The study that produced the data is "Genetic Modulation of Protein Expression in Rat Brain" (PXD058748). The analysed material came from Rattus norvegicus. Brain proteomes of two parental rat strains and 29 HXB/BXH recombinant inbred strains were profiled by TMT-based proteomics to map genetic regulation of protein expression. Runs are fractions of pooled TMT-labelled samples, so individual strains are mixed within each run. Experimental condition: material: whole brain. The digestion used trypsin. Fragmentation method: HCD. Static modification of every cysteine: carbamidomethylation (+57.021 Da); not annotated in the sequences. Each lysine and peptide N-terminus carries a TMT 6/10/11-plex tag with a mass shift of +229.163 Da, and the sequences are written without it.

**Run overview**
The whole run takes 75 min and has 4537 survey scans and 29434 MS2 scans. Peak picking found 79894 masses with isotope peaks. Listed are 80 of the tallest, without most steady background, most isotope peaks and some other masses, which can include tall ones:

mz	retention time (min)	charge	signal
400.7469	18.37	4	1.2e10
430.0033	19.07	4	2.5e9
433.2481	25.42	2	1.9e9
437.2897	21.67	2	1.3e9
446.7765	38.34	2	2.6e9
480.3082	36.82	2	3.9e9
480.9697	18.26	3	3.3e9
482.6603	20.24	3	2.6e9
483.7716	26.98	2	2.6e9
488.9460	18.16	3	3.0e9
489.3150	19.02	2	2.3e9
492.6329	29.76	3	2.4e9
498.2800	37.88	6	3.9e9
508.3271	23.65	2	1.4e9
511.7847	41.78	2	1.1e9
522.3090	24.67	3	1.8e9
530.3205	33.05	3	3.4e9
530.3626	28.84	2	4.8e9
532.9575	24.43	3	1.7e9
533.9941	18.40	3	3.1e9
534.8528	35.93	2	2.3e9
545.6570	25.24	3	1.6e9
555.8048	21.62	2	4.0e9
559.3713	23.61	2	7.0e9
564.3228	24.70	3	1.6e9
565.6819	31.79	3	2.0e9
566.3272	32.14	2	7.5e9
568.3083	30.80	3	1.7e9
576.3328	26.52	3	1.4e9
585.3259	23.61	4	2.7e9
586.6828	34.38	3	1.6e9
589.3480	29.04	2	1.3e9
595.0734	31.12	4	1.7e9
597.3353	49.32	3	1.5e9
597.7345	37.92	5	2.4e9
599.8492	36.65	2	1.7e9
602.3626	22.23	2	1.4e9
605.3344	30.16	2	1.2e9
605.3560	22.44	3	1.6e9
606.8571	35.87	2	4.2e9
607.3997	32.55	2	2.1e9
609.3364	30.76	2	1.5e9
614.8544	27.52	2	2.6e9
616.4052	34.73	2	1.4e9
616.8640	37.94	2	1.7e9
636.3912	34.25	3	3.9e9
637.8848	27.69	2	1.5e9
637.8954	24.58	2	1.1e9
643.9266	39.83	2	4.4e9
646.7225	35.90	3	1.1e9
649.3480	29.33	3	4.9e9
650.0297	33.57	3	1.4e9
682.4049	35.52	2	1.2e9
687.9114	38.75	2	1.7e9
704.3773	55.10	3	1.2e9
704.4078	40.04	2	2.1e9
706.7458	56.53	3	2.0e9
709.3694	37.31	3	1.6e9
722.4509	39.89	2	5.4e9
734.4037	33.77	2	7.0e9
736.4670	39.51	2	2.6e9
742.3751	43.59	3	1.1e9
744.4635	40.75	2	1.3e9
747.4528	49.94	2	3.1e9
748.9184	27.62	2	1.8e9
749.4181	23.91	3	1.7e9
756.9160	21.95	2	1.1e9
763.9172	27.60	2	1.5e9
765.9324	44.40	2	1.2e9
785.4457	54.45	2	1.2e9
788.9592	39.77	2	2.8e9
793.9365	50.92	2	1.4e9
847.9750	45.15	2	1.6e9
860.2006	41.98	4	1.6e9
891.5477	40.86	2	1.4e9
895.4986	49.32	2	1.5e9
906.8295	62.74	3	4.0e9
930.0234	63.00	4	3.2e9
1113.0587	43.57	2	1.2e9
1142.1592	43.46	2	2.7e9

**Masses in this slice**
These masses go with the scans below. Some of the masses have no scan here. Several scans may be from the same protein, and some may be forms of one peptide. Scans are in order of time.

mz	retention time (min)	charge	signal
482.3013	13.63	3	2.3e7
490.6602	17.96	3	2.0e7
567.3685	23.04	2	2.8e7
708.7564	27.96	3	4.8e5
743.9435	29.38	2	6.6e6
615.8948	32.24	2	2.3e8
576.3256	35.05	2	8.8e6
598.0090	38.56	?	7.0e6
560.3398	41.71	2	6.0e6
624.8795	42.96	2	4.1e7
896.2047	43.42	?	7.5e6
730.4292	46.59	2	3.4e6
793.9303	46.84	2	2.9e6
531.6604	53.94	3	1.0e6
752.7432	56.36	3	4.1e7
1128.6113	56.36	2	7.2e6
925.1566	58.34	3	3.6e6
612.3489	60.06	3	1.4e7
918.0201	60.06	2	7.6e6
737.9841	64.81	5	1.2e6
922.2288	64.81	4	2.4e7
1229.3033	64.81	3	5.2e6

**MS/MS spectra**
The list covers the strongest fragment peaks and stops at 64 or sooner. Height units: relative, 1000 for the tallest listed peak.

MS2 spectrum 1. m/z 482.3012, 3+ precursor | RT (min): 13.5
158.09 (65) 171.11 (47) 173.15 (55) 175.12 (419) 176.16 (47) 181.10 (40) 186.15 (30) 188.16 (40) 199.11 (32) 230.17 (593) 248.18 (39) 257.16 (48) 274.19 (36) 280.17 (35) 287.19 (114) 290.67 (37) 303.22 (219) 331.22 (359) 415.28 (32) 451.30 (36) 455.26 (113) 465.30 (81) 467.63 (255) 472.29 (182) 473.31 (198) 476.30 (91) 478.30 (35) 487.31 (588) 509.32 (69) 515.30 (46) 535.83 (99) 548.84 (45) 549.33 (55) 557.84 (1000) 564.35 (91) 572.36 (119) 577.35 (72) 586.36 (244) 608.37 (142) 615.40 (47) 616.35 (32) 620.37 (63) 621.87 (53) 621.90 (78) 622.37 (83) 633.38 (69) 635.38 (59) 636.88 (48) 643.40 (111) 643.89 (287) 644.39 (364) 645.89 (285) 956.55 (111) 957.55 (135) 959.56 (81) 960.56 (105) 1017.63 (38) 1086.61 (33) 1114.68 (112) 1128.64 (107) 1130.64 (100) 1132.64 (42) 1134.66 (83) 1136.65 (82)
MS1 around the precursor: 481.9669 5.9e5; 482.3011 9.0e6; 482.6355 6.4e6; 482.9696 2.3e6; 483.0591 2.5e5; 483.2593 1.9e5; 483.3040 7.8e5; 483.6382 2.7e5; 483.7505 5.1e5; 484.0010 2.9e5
Peptide candidates:
* TPSTKPTVR [0.99]
Annotated peaks: y1 175.12, y2 274.19, y4 472.29, y5²⁺ 415.28, y7 1017.63, y7²⁺ 509.32, y8 1114.68, y8²⁺ 557.84, b1 331.22, b3 515.30, b4 616.35, b5²⁺ 487.31, b6²⁺ 535.83, b7²⁺ 586.36, y1-NH3 158.09, y2-NH3 257.16, y4-NH3 455.26, y8-H2O²⁺ 548.84, y8-NH3²⁺ 549.33, b5-H2O²⁺ 478.30, b7-H2O²⁺ 577.35, a1 303.22, precursor-H2O³⁺ 476.30, int. PT-CO 171.11, int. PT-H2O 181.10, int. PT 199.11, int. PSTK 643.40, cleaved tag 230.17

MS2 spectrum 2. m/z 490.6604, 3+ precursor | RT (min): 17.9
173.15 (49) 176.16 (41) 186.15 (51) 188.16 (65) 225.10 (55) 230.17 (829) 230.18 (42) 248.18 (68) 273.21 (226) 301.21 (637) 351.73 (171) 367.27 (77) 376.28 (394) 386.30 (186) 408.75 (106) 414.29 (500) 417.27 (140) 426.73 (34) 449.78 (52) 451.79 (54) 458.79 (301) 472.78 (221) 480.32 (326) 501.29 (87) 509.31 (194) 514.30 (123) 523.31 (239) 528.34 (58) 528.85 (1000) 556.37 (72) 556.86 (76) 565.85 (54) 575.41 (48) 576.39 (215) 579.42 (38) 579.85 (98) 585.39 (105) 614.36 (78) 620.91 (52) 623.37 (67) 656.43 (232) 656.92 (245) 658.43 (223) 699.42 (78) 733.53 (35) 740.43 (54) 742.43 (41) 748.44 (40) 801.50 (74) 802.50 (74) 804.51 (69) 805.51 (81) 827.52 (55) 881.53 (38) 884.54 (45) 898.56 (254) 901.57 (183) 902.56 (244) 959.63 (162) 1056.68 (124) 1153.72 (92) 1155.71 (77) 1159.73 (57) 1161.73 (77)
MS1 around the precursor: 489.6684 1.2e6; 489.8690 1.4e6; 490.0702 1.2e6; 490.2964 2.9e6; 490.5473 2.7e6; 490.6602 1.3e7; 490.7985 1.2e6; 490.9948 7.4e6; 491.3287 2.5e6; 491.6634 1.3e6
Peptide candidates:
* ALPPEKK [0.99]
Annotated peaks: y1 376.28, y2 733.53, y2²⁺ 367.27, y4 959.63, y4²⁺ 480.32, y5 1056.68, y5²⁺ 528.85, y6²⁺ 585.39, b1 301.21, b2 414.29, a1 273.21, a2 386.30, cleaved tag 230.17

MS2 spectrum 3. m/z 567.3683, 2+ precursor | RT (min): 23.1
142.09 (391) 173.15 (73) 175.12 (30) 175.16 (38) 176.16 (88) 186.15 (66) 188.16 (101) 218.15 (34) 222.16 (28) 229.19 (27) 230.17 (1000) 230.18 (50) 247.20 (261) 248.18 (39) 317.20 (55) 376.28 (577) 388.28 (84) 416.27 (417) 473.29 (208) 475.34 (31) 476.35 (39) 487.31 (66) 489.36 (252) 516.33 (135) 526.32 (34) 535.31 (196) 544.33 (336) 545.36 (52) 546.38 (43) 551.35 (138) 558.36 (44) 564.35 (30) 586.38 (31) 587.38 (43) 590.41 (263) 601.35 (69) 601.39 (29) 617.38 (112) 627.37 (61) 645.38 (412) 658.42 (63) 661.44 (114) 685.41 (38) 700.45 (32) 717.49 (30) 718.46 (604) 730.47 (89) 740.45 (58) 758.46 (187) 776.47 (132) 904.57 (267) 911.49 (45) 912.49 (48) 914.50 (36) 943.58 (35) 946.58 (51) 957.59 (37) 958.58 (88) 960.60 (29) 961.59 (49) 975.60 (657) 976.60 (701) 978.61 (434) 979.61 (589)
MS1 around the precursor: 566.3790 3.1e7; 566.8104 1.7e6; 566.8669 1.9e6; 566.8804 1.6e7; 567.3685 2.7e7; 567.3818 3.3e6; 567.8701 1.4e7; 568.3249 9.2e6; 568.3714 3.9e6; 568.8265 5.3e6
Peptide candidates:
* GSVATLK [0.80]
* none of these [0.20]
Annotated peaks: y1 376.28, y2 489.36, y3 590.41, y4 661.44, b3 473.29, b4 544.33, b5 645.38, b6 758.46, b4-H2O 526.32, b5-H2O 627.37, b6-H2O 740.45, a4 516.33, a5 617.38, a6 730.47, precursor-H2O²⁺ 558.36, cleaved tag 230.17

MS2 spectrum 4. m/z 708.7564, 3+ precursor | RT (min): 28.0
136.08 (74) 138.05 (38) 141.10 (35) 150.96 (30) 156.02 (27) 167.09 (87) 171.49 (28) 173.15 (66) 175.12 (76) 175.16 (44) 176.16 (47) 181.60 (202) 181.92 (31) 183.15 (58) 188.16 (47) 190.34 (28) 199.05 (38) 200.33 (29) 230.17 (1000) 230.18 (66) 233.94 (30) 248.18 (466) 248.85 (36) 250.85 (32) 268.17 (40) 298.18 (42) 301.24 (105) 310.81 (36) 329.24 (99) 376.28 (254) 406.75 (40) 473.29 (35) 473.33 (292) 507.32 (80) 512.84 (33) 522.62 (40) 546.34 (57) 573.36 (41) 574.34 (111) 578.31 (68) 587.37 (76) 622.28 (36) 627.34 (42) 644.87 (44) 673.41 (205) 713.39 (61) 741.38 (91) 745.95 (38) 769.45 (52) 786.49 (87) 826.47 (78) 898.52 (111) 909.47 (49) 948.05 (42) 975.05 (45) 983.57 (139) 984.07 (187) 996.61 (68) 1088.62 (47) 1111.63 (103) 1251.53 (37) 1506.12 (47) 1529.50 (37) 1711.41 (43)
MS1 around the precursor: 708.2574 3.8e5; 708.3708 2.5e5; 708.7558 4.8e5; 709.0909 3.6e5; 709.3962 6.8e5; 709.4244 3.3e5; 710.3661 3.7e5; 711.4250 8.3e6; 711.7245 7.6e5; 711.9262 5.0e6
Peptide candidates:
* VSGTVIARPLGQENPK [0.99]
Annotated peaks: y1 376.28, y2 473.33, y3 587.37, y8 1111.63, y15²⁺ 898.52, b1 329.24, b3 473.29, b4 574.34, b5 673.41, b6 786.49, b8²⁺ 507.32, b13²⁺ 769.45, b14²⁺ 826.47, b8-NH3 996.61, a1 301.24, a4 546.34, int. PLG 268.17, cleaved tag 230.17

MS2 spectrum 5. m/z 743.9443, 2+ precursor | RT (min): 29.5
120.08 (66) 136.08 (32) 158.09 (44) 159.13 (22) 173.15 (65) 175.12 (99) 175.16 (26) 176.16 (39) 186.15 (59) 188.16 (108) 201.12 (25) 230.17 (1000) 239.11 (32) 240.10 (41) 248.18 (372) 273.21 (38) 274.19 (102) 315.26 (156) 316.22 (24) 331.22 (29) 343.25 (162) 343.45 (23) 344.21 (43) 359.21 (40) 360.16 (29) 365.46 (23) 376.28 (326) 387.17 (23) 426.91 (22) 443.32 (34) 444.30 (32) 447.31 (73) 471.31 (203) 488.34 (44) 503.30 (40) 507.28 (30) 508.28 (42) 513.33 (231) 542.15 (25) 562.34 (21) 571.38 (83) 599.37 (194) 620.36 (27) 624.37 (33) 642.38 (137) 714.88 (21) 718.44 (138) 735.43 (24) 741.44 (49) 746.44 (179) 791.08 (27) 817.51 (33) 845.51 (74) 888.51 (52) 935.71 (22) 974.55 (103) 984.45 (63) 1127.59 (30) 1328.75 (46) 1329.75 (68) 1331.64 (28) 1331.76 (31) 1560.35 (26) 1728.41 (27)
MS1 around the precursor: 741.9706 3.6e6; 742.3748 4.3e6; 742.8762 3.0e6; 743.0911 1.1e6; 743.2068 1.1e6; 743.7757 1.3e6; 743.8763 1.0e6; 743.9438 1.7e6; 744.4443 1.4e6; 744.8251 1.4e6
Peptide candidates:
* LQQFVEHK [0.99]
Annotated peaks: y1 376.28, y2 513.33, y3 642.38, y4 741.44, y5 888.51, b1 343.25, b2 471.31, b3 599.37, b4 746.44, b5 845.51, b6 974.55, y3-H2O 624.37, a1 315.26, a2 443.32, a3 571.38, a4 718.44, a5 817.51, precursor-NH3²⁺ 735.43, imm(F) 120.08, cleaved tag 230.17

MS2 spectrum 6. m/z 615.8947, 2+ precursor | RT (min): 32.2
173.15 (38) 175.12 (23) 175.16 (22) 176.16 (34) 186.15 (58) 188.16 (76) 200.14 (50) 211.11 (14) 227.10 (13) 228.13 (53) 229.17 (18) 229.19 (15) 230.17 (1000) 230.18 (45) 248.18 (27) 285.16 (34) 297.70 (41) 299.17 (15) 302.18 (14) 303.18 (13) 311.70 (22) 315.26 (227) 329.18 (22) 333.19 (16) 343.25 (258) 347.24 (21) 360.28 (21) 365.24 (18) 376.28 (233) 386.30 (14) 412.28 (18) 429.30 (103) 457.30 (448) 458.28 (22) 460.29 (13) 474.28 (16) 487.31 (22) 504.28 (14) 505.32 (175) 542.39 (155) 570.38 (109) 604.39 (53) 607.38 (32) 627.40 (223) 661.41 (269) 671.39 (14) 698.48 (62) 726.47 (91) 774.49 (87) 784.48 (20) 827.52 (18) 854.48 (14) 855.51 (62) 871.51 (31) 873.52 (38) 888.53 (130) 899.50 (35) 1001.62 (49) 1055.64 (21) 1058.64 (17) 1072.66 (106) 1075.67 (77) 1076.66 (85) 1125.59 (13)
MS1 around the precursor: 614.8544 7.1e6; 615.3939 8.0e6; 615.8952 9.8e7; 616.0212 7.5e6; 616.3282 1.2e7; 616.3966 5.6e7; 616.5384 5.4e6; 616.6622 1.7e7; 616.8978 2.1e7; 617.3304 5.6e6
Peptide candidates:
* LNIGVEK [0.99]
Annotated peaks: y1 376.28, y2 505.32, y3 604.39, y4 661.41, y5 774.49, y6 888.53, b1 343.25, b2 457.30, b3 570.38, b4 627.40, b5 726.47, b6 855.51, y2-H2O 487.31, y6-NH3 871.51, a1 315.26, a2 429.30, a3 542.39, a5 698.48, a6 827.52, precursor-NH3²⁺ 607.38, int. NI-CO 200.14, int. NI 228.13, int. NIG 285.16, cleaved tag 230.17

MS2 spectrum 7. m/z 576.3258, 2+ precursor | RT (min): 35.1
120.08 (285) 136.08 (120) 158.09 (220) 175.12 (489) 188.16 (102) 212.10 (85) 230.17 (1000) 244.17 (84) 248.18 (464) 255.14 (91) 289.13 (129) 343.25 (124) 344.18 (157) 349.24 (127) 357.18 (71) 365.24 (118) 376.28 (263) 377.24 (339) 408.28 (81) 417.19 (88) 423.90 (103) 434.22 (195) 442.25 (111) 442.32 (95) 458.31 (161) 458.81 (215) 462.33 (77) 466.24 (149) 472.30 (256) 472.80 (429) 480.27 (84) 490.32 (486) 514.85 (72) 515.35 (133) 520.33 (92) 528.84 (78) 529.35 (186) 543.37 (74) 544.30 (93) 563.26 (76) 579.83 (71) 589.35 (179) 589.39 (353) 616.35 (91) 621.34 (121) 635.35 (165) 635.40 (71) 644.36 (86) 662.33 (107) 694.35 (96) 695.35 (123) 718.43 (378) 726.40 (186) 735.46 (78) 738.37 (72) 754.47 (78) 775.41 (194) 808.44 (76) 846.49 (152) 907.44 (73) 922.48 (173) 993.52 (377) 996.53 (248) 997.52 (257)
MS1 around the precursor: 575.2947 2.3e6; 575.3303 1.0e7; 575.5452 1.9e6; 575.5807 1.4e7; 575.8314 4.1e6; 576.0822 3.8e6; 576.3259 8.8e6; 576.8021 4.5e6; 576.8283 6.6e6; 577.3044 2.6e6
Peptide candidates:
* FLVEQMR [0.99]
Annotated peaks: y1 175.12, y3 434.22, y4 563.26, y5 662.33, y6 775.41, b1 377.24, b2 490.32, b3 589.39, b4 718.43, b5 846.49, y1-NH3 158.09, y2-NH3 289.13, y3-NH3 417.19, a1 349.24, a2 462.33, int. VEQ 357.18, imm(F) 120.08, cleaved tag 230.17

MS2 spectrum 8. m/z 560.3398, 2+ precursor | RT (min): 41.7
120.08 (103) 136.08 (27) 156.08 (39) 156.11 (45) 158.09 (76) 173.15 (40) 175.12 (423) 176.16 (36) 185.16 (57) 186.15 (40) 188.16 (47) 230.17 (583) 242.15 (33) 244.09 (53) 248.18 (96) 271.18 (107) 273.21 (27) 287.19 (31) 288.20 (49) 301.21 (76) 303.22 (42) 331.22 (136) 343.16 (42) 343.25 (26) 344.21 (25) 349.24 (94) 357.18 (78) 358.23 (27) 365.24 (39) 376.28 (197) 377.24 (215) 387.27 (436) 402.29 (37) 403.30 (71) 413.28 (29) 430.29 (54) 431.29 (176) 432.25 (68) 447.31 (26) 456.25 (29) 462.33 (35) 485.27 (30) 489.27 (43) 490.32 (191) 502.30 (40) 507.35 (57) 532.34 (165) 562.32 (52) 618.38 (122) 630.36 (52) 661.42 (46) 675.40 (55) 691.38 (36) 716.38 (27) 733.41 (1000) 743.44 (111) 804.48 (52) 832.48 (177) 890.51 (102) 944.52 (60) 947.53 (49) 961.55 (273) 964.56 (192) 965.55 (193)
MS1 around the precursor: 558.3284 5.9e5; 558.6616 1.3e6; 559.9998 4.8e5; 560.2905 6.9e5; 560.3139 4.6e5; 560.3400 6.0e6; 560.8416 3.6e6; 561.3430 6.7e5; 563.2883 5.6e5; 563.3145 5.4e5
Peptide candidates:
* FLQDVIR [0.99]
Annotated peaks: y1 175.12, y2 288.20, y3 387.27, y4 502.30, y5 630.36, y6 743.44, b1 377.24, b2 490.32, b3 618.38, b4 733.41, b5 832.48, y1-NH3 158.09, y2-NH3 271.18, y4-NH3 485.27, b4-NH3 716.38, a1 349.24, a2 462.33, a5 804.48, int. LQ 242.15, int. QD 244.09, int. QDV 343.16, int. LQD 357.18, int. LQDV 456.25, imm(F) 120.08, cleaved tag 230.17

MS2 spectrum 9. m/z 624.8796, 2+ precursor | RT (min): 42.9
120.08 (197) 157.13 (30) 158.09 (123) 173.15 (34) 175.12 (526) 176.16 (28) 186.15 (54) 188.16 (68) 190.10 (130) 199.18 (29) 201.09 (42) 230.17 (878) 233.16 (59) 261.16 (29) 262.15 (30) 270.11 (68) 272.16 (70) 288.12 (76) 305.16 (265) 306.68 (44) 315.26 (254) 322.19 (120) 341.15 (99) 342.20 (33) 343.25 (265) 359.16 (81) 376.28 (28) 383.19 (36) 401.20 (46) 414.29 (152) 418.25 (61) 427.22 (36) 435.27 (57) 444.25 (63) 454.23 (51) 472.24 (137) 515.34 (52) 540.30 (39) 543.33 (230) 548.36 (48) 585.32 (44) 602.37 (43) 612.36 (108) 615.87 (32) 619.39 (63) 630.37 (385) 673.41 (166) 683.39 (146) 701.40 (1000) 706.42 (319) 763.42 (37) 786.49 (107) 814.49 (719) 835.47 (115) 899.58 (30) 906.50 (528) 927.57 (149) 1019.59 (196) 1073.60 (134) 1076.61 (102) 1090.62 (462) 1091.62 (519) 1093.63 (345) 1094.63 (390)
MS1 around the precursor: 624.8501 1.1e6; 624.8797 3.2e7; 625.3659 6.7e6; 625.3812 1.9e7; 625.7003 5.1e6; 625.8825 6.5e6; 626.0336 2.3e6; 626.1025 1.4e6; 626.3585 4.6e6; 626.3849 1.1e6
Peptide candidates:
* IAESALIFR [0.99]
Annotated peaks: y1 175.12, y2 322.19, y3 435.27, y4 548.36, y5 619.39, y6 706.42, y7 835.47, y8 906.50, b1 343.25, b2 414.29, b3 543.33, b4 630.37, b5 701.40, b6 814.49, b7 927.57, y1-NH3 158.09, y2-NH3 305.16, y5-NH3 602.37, b4-H2O 612.36, b5-H2O 683.39, a1 315.26, a3 515.34, a5 673.41, a6 786.49, a7 899.58, precursor-H2O²⁺ 615.87, int. AE 201.09, int. IF-CO 233.16, int. IF 261.16, int. AES-H2O 270.11, int. SAL 272.16, int. AES 288.12, int. AESA 359.16, int. ESAL 401.20, imm(F) 120.08, cleaved tag 230.17

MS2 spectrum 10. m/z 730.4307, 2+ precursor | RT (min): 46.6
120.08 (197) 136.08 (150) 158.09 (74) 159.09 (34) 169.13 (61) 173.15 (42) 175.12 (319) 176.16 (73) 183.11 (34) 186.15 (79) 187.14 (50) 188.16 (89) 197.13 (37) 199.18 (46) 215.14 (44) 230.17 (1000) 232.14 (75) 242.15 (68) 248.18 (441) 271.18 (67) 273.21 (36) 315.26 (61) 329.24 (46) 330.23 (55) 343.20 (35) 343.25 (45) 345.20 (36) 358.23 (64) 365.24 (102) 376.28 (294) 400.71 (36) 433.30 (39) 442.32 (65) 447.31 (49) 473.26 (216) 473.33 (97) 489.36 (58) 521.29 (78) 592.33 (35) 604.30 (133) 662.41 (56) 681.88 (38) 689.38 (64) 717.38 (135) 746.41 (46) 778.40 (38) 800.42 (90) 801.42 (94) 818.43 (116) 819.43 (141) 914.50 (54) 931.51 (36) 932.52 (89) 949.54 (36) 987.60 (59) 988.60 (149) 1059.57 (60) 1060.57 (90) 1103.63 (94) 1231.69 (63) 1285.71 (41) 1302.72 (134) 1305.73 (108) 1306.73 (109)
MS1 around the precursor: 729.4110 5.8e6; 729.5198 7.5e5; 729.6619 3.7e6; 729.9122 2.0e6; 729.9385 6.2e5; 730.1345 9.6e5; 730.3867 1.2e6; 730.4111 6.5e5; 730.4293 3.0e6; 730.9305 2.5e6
Peptide candidates:
* QDMLTLQIIR [0.99]
Annotated peaks: y1 175.12, y8 987.60, b1 358.23, b2 473.26, b3 604.30, b4 717.38, b5 818.43, b6 931.51, b7 1059.57, y1-NH3 158.09, y2-NH3 271.18, b5-H2O 800.42, a1 330.23, a4 689.38, int. TLQ 343.20, cleaved tag 230.17

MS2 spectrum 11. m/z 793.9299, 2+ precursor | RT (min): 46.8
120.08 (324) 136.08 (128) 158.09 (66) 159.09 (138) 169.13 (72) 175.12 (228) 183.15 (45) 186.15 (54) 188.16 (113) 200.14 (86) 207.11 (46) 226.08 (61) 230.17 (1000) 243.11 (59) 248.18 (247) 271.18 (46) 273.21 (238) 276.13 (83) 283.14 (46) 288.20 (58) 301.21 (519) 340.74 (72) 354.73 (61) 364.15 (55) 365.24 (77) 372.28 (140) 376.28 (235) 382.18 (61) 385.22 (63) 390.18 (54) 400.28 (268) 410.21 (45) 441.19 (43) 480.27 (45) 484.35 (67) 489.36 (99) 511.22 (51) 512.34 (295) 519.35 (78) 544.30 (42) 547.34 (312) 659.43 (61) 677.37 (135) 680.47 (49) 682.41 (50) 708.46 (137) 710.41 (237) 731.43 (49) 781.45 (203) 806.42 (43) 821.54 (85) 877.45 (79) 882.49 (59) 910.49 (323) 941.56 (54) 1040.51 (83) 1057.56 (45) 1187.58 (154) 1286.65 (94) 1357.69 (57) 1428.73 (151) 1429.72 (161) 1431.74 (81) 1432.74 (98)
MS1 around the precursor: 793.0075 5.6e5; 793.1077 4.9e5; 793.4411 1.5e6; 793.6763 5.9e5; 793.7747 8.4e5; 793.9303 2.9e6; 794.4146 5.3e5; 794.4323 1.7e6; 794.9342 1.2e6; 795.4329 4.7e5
Peptide candidates:
* AVFYAEFQNIR [0.99]
Annotated peaks: y1 175.12, y2 288.20, y5 677.37, y6 806.42, y7 877.45, y8 1040.51, y9 1187.58, y10 1286.65, b1 301.21, b2 400.28, b3 547.34, b4 710.41, b5 781.45, b6 910.49, b7 1057.56, y1-NH3 158.09, y2-NH3 271.18, y3-NH3 385.22, a1 273.21, a2 372.28, a3 519.35, a4 682.41, a6 882.49, int. QN 243.11, int. FQ 276.13, int. YAE 364.15, int. FYA 382.18, int. FQN 390.18, int. VFY 410.21, int. FYAE 511.22, imm(F) 120.08, imm(Y) 136.08, cleaved tag 230.17

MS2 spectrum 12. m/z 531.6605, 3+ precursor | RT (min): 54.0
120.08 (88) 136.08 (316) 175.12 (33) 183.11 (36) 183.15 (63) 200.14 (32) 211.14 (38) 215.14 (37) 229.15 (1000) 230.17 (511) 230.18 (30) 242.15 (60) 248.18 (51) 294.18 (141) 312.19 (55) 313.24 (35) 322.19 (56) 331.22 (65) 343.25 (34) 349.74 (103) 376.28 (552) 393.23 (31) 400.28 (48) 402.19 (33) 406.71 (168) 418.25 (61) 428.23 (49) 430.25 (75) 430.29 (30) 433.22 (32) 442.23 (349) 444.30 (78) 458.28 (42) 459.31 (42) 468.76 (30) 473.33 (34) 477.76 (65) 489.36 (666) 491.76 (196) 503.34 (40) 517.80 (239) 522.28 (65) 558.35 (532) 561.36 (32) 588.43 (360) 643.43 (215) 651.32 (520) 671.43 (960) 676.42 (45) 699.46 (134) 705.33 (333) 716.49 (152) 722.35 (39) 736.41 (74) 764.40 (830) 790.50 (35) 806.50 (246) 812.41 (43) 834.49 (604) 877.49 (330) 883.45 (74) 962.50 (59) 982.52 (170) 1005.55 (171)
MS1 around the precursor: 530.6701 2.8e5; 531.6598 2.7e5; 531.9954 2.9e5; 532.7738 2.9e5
Peptide candidates:
* YEELLQVIK [0.99]
Annotated peaks: y1 376.28, y2 489.36, y3 588.43, y4 716.49, b1 393.23, b2 522.28, b3 651.32, b4 764.40, b5 877.49, b6 1005.55, y4-NH3 699.46, a4 736.41, imm(Y) 136.08, cleaved tag 230.17

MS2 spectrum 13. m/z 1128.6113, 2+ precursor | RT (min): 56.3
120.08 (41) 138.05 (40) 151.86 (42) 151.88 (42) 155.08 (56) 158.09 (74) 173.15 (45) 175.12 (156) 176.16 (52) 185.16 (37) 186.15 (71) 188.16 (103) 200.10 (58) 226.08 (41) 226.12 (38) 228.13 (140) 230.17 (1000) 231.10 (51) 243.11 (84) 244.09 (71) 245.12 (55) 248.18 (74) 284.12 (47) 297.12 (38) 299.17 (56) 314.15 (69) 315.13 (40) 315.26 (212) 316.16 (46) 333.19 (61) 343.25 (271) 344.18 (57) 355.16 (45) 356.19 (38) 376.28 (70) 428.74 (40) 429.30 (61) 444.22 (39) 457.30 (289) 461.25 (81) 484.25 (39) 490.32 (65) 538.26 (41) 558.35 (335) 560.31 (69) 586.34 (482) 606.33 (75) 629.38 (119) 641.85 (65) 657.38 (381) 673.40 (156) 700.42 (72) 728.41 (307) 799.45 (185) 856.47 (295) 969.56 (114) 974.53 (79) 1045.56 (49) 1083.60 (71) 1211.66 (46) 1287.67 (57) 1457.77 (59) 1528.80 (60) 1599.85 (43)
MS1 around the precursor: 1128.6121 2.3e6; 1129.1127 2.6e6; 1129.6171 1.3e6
Peptide candidates:
* LNEAAAGLNQAATELVQASR [0.99]
Annotated peaks: y1 175.12, y3 333.19, y4 461.25, y5 560.31, y6 673.40, y9 974.53, y10 1045.56, y12 1287.67, y14 1457.77, y15 1528.80, y16 1599.85, b1 343.25, b2 457.30, b3 586.34, b4 657.38, b5 728.41, b6 799.45, b7 856.47, b8 969.56, b9 1083.60, b10 1211.66, y1-NH3 158.09, y2-NH3 245.12, y3-NH3 316.16, y4-NH3 444.22, a1 315.26, a2 429.30, a3 558.35, a4 629.38, a5 700.42, int. QA 200.10, int. NE-H2O 226.08, int. LN 228.13, int. TE 231.10, int. NQ 243.11, int. NE 244.09, int. NEA-H2O 297.12, int. VQA 299.17, int. NQA 314.15, int. NEA 315.13, int. TEL 344.18, int. LNQ 356.19, cleaved tag 230.17

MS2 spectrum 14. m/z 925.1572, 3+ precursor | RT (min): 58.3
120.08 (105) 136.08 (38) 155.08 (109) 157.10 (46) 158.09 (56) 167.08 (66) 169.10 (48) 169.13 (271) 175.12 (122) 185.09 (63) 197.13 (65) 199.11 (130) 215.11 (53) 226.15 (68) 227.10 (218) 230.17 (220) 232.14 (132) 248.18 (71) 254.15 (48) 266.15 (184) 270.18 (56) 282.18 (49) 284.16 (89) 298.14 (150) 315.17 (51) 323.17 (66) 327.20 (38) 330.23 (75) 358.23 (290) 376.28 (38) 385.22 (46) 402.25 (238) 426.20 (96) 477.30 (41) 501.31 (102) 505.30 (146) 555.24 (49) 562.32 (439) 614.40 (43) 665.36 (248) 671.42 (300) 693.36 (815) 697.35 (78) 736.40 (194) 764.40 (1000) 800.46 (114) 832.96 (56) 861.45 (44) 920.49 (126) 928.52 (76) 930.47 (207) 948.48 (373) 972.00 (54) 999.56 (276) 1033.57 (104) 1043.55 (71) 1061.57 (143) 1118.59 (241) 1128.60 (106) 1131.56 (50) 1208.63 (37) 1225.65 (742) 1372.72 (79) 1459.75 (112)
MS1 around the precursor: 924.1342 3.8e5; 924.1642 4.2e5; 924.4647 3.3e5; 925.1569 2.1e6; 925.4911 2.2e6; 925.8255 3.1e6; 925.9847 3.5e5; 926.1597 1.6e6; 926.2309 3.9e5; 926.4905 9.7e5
Peptide candidates:
* QFGMAPSIGPVSFPEAQEGLVGIGR [0.99]
Annotated peaks: y1 175.12, y2 232.14, y4 402.25, y5 501.31, y6 614.40, y7 671.42, y8 800.46, y9 928.52, y10 999.56, y11 1128.60, y12 1225.65, y13 1372.72, y14 1459.75, y24²⁺ 1208.63, b1 358.23, b2 505.30, b3 562.32, b4 693.36, b5 764.40, b6 861.45, b7 948.48, b8 1061.57, b9 1118.59, y1-NH3 158.09, y2-NH3 215.11, y4-NH3 385.22, b7-H2O 930.47, b8-H2O 1043.55, a1 330.23, a2 477.30, a4 665.36, a5 736.40, a7 920.49, a8 1033.57, int. GP 155.08, int. VG 157.10, int. PS-H2O 167.08, int. AP 169.10, int. PV-CO 169.13, int. PS 185.09, int. PV 197.13, int. PE-CO 199.11, int. PE 227.10, int. GPV 254.15, int. PVS-H2O 266.15, int. GLV 270.18, int. PVS 284.16, int. PEA 298.14, int. GLVG 327.20, int. PEAQ 426.20, int. PEAQE 555.24, imm(F) 120.08, cleaved tag 230.17

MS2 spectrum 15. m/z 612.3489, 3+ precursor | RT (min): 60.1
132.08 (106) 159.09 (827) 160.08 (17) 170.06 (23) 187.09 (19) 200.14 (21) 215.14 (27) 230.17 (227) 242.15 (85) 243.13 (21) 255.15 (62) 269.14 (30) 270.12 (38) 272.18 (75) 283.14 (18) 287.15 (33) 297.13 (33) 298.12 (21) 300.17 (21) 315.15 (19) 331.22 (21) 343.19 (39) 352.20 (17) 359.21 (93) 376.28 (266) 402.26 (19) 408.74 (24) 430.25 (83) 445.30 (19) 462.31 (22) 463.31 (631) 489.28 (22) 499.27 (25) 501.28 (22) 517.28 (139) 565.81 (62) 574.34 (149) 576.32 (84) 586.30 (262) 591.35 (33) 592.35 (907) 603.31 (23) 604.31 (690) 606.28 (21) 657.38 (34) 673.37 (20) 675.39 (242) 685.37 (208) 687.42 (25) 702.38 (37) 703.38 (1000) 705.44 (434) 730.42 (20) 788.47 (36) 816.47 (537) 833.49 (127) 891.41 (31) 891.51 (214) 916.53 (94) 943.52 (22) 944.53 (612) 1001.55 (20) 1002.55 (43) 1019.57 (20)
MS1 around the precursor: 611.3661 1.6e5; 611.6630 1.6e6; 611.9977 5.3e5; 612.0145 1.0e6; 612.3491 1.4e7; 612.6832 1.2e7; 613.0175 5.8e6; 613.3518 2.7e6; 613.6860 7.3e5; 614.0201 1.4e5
Peptide candidates:
* EASSVLQWLESK [0.99]
Annotated peaks: y1 376.28, y2 463.31, y3 592.35, y4 705.44, y5 891.51, y6 1019.57, b1 359.21, b2 430.25, b3 517.28, b4 604.31, b5 703.38, b6 816.47, b7 944.53, y2-H2O 445.30, y3-H2O 574.34, y4-H2O 687.42, y6-NH3 1002.55, y6-H2O²⁺ 501.28, b3-H2O 499.27, b4-H2O 586.30, b5-H2O 685.37, a1 331.22, a2 402.26, a3 489.28, a4 576.32, a5 675.39, a6 788.47, a7 916.53, int. LE-CO 215.14, int. LQ 242.15, int. LE 243.13, int. WL-CO 272.18, int. QW-CO 287.15, int. WL 300.17, int. QW 315.15, imm(W) 159.09, cleaved tag 230.17

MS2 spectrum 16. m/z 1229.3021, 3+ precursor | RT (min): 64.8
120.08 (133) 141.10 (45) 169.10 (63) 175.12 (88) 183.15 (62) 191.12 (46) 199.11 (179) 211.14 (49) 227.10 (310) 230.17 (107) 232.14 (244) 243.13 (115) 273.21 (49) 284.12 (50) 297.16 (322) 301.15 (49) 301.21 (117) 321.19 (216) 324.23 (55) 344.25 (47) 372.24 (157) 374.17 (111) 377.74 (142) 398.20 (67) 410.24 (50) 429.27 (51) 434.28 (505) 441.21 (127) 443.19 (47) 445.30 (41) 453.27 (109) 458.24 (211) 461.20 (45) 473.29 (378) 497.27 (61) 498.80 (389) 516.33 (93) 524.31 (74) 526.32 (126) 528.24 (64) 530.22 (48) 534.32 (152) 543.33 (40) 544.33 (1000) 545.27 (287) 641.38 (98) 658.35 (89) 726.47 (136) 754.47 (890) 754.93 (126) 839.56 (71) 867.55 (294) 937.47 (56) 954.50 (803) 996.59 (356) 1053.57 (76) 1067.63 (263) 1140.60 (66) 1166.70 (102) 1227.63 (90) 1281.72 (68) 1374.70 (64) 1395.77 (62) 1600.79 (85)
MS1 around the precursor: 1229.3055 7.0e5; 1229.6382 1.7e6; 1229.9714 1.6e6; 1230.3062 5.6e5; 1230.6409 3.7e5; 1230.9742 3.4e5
Peptide candidates:
* AATAPLLEAVDNLSAFASNPEFSSVPAQISPEGR [0.99]
Annotated peaks: y1 175.12, y2 232.14, y4 458.24, y5 545.27, y6 658.35, y9 954.50, y10 1053.57, y11 1140.60, y12 1227.63, y13 1374.70, y15 1600.79, b1 301.21, b2 372.24, b3 473.29, b4 544.33, b5 641.38, b6 754.47, b7 867.55, b8 996.59, b9 1067.63, b10 1166.70, b11 1281.72, b12 1395.77, y4-NH3 441.21, y5-NH3 528.24, y9-NH3 937.47, b4-H2O 526.32, a1 273.21, a2 344.25, a3 445.30, a4 516.33, a6 726.47, a7 839.56, int. AP-CO 141.10, int. AP 169.10, int. PL-CO 183.15, int. PE-CO 199.11, int. PL 211.14, int. PE 227.10, int. LE 243.13, int. PEG 284.12, int. PAQ 297.16, int. PLL 324.23, int. PEF 374.17, int. PAQI 410.24, int. PLLE 453.27, int. PEFS 461.20, int. PAQIS 497.27, int. PLLEA 524.31, imm(F) 120.08, cleaved tag 230.17

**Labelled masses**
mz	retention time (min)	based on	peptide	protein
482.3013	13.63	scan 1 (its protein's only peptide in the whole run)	TPSTKPTVR	Mtss2 (rests on one peptide)
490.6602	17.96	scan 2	ALPPEKK	Hnrnpu
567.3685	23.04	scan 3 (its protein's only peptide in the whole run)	GSVATLK (uncertain)	Spen, if the peptide is right (rests on one peptide)
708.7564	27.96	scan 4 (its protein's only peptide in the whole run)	VSGTVIARPLGQENPK	Dars2 (rests on one peptide)
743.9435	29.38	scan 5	LQQFVEHK	Macf1
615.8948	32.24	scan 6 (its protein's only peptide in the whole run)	LNIGVEK	S1pr1 (rests on one peptide)
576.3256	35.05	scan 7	FLVEQMR	Pik3ca
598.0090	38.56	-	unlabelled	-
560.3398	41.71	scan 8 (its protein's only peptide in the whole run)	FLQDVIR	Zdbf2 (rests on one peptide)
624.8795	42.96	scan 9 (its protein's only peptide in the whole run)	IAESALIFR	Prune1 (rests on one peptide)
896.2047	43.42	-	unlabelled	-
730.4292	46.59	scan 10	QDMLTLQIIR	Pik3ca
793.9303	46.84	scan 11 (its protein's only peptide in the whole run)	AVFYAEFQNIR	Tmem87a (rests on one peptide)
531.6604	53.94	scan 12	YEELLQVIK	Coq7
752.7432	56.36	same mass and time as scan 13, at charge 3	LNEAAAGLNQAATELVQASR	Tln1
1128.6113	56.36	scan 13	LNEAAAGLNQAATELVQASR	Tln1
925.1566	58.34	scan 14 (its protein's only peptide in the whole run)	QFGMAPSIGPVSFPEAQEGLVGIGR	Spg7 (rests on one peptide)
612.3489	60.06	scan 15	EASSVLQWLESK	Macf1
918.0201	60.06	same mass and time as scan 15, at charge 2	EASSVLQWLESK	Macf1
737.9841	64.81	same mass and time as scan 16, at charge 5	AATAPLLEAVDNLSAFASNPEFSSVPAQISPEGR	Tln1
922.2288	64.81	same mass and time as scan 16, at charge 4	AATAPLLEAVDNLSAFASNPEFSSVPAQISPEGR	Tln1
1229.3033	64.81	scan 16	AATAPLLEAVDNLSAFASNPEFSSVPAQISPEGR	Tln1

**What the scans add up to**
- Scans 5 and 15: 2 peptides of Microtubule-actin cross-linking factor 1 (Macf1, D3ZHV2). These scans cover residues 2166-2173 and 2406-2417 of its 5430 residues.
- Scans 7 and 10: 2 peptides of Phosphatidylinositol 4,5-bisphosphate 3-kinase catalytic subunit alpha isoform (Pik3ca, A0A0G2K344). These scans cover residues 734-740 and 809-818 of its 1068 residues.
- Scans 13 and 16: 2 peptides of Talin 1 (Tln1, G3V852). These scans cover residues 1291-1310 and 1609-1642 of its 2590 residues.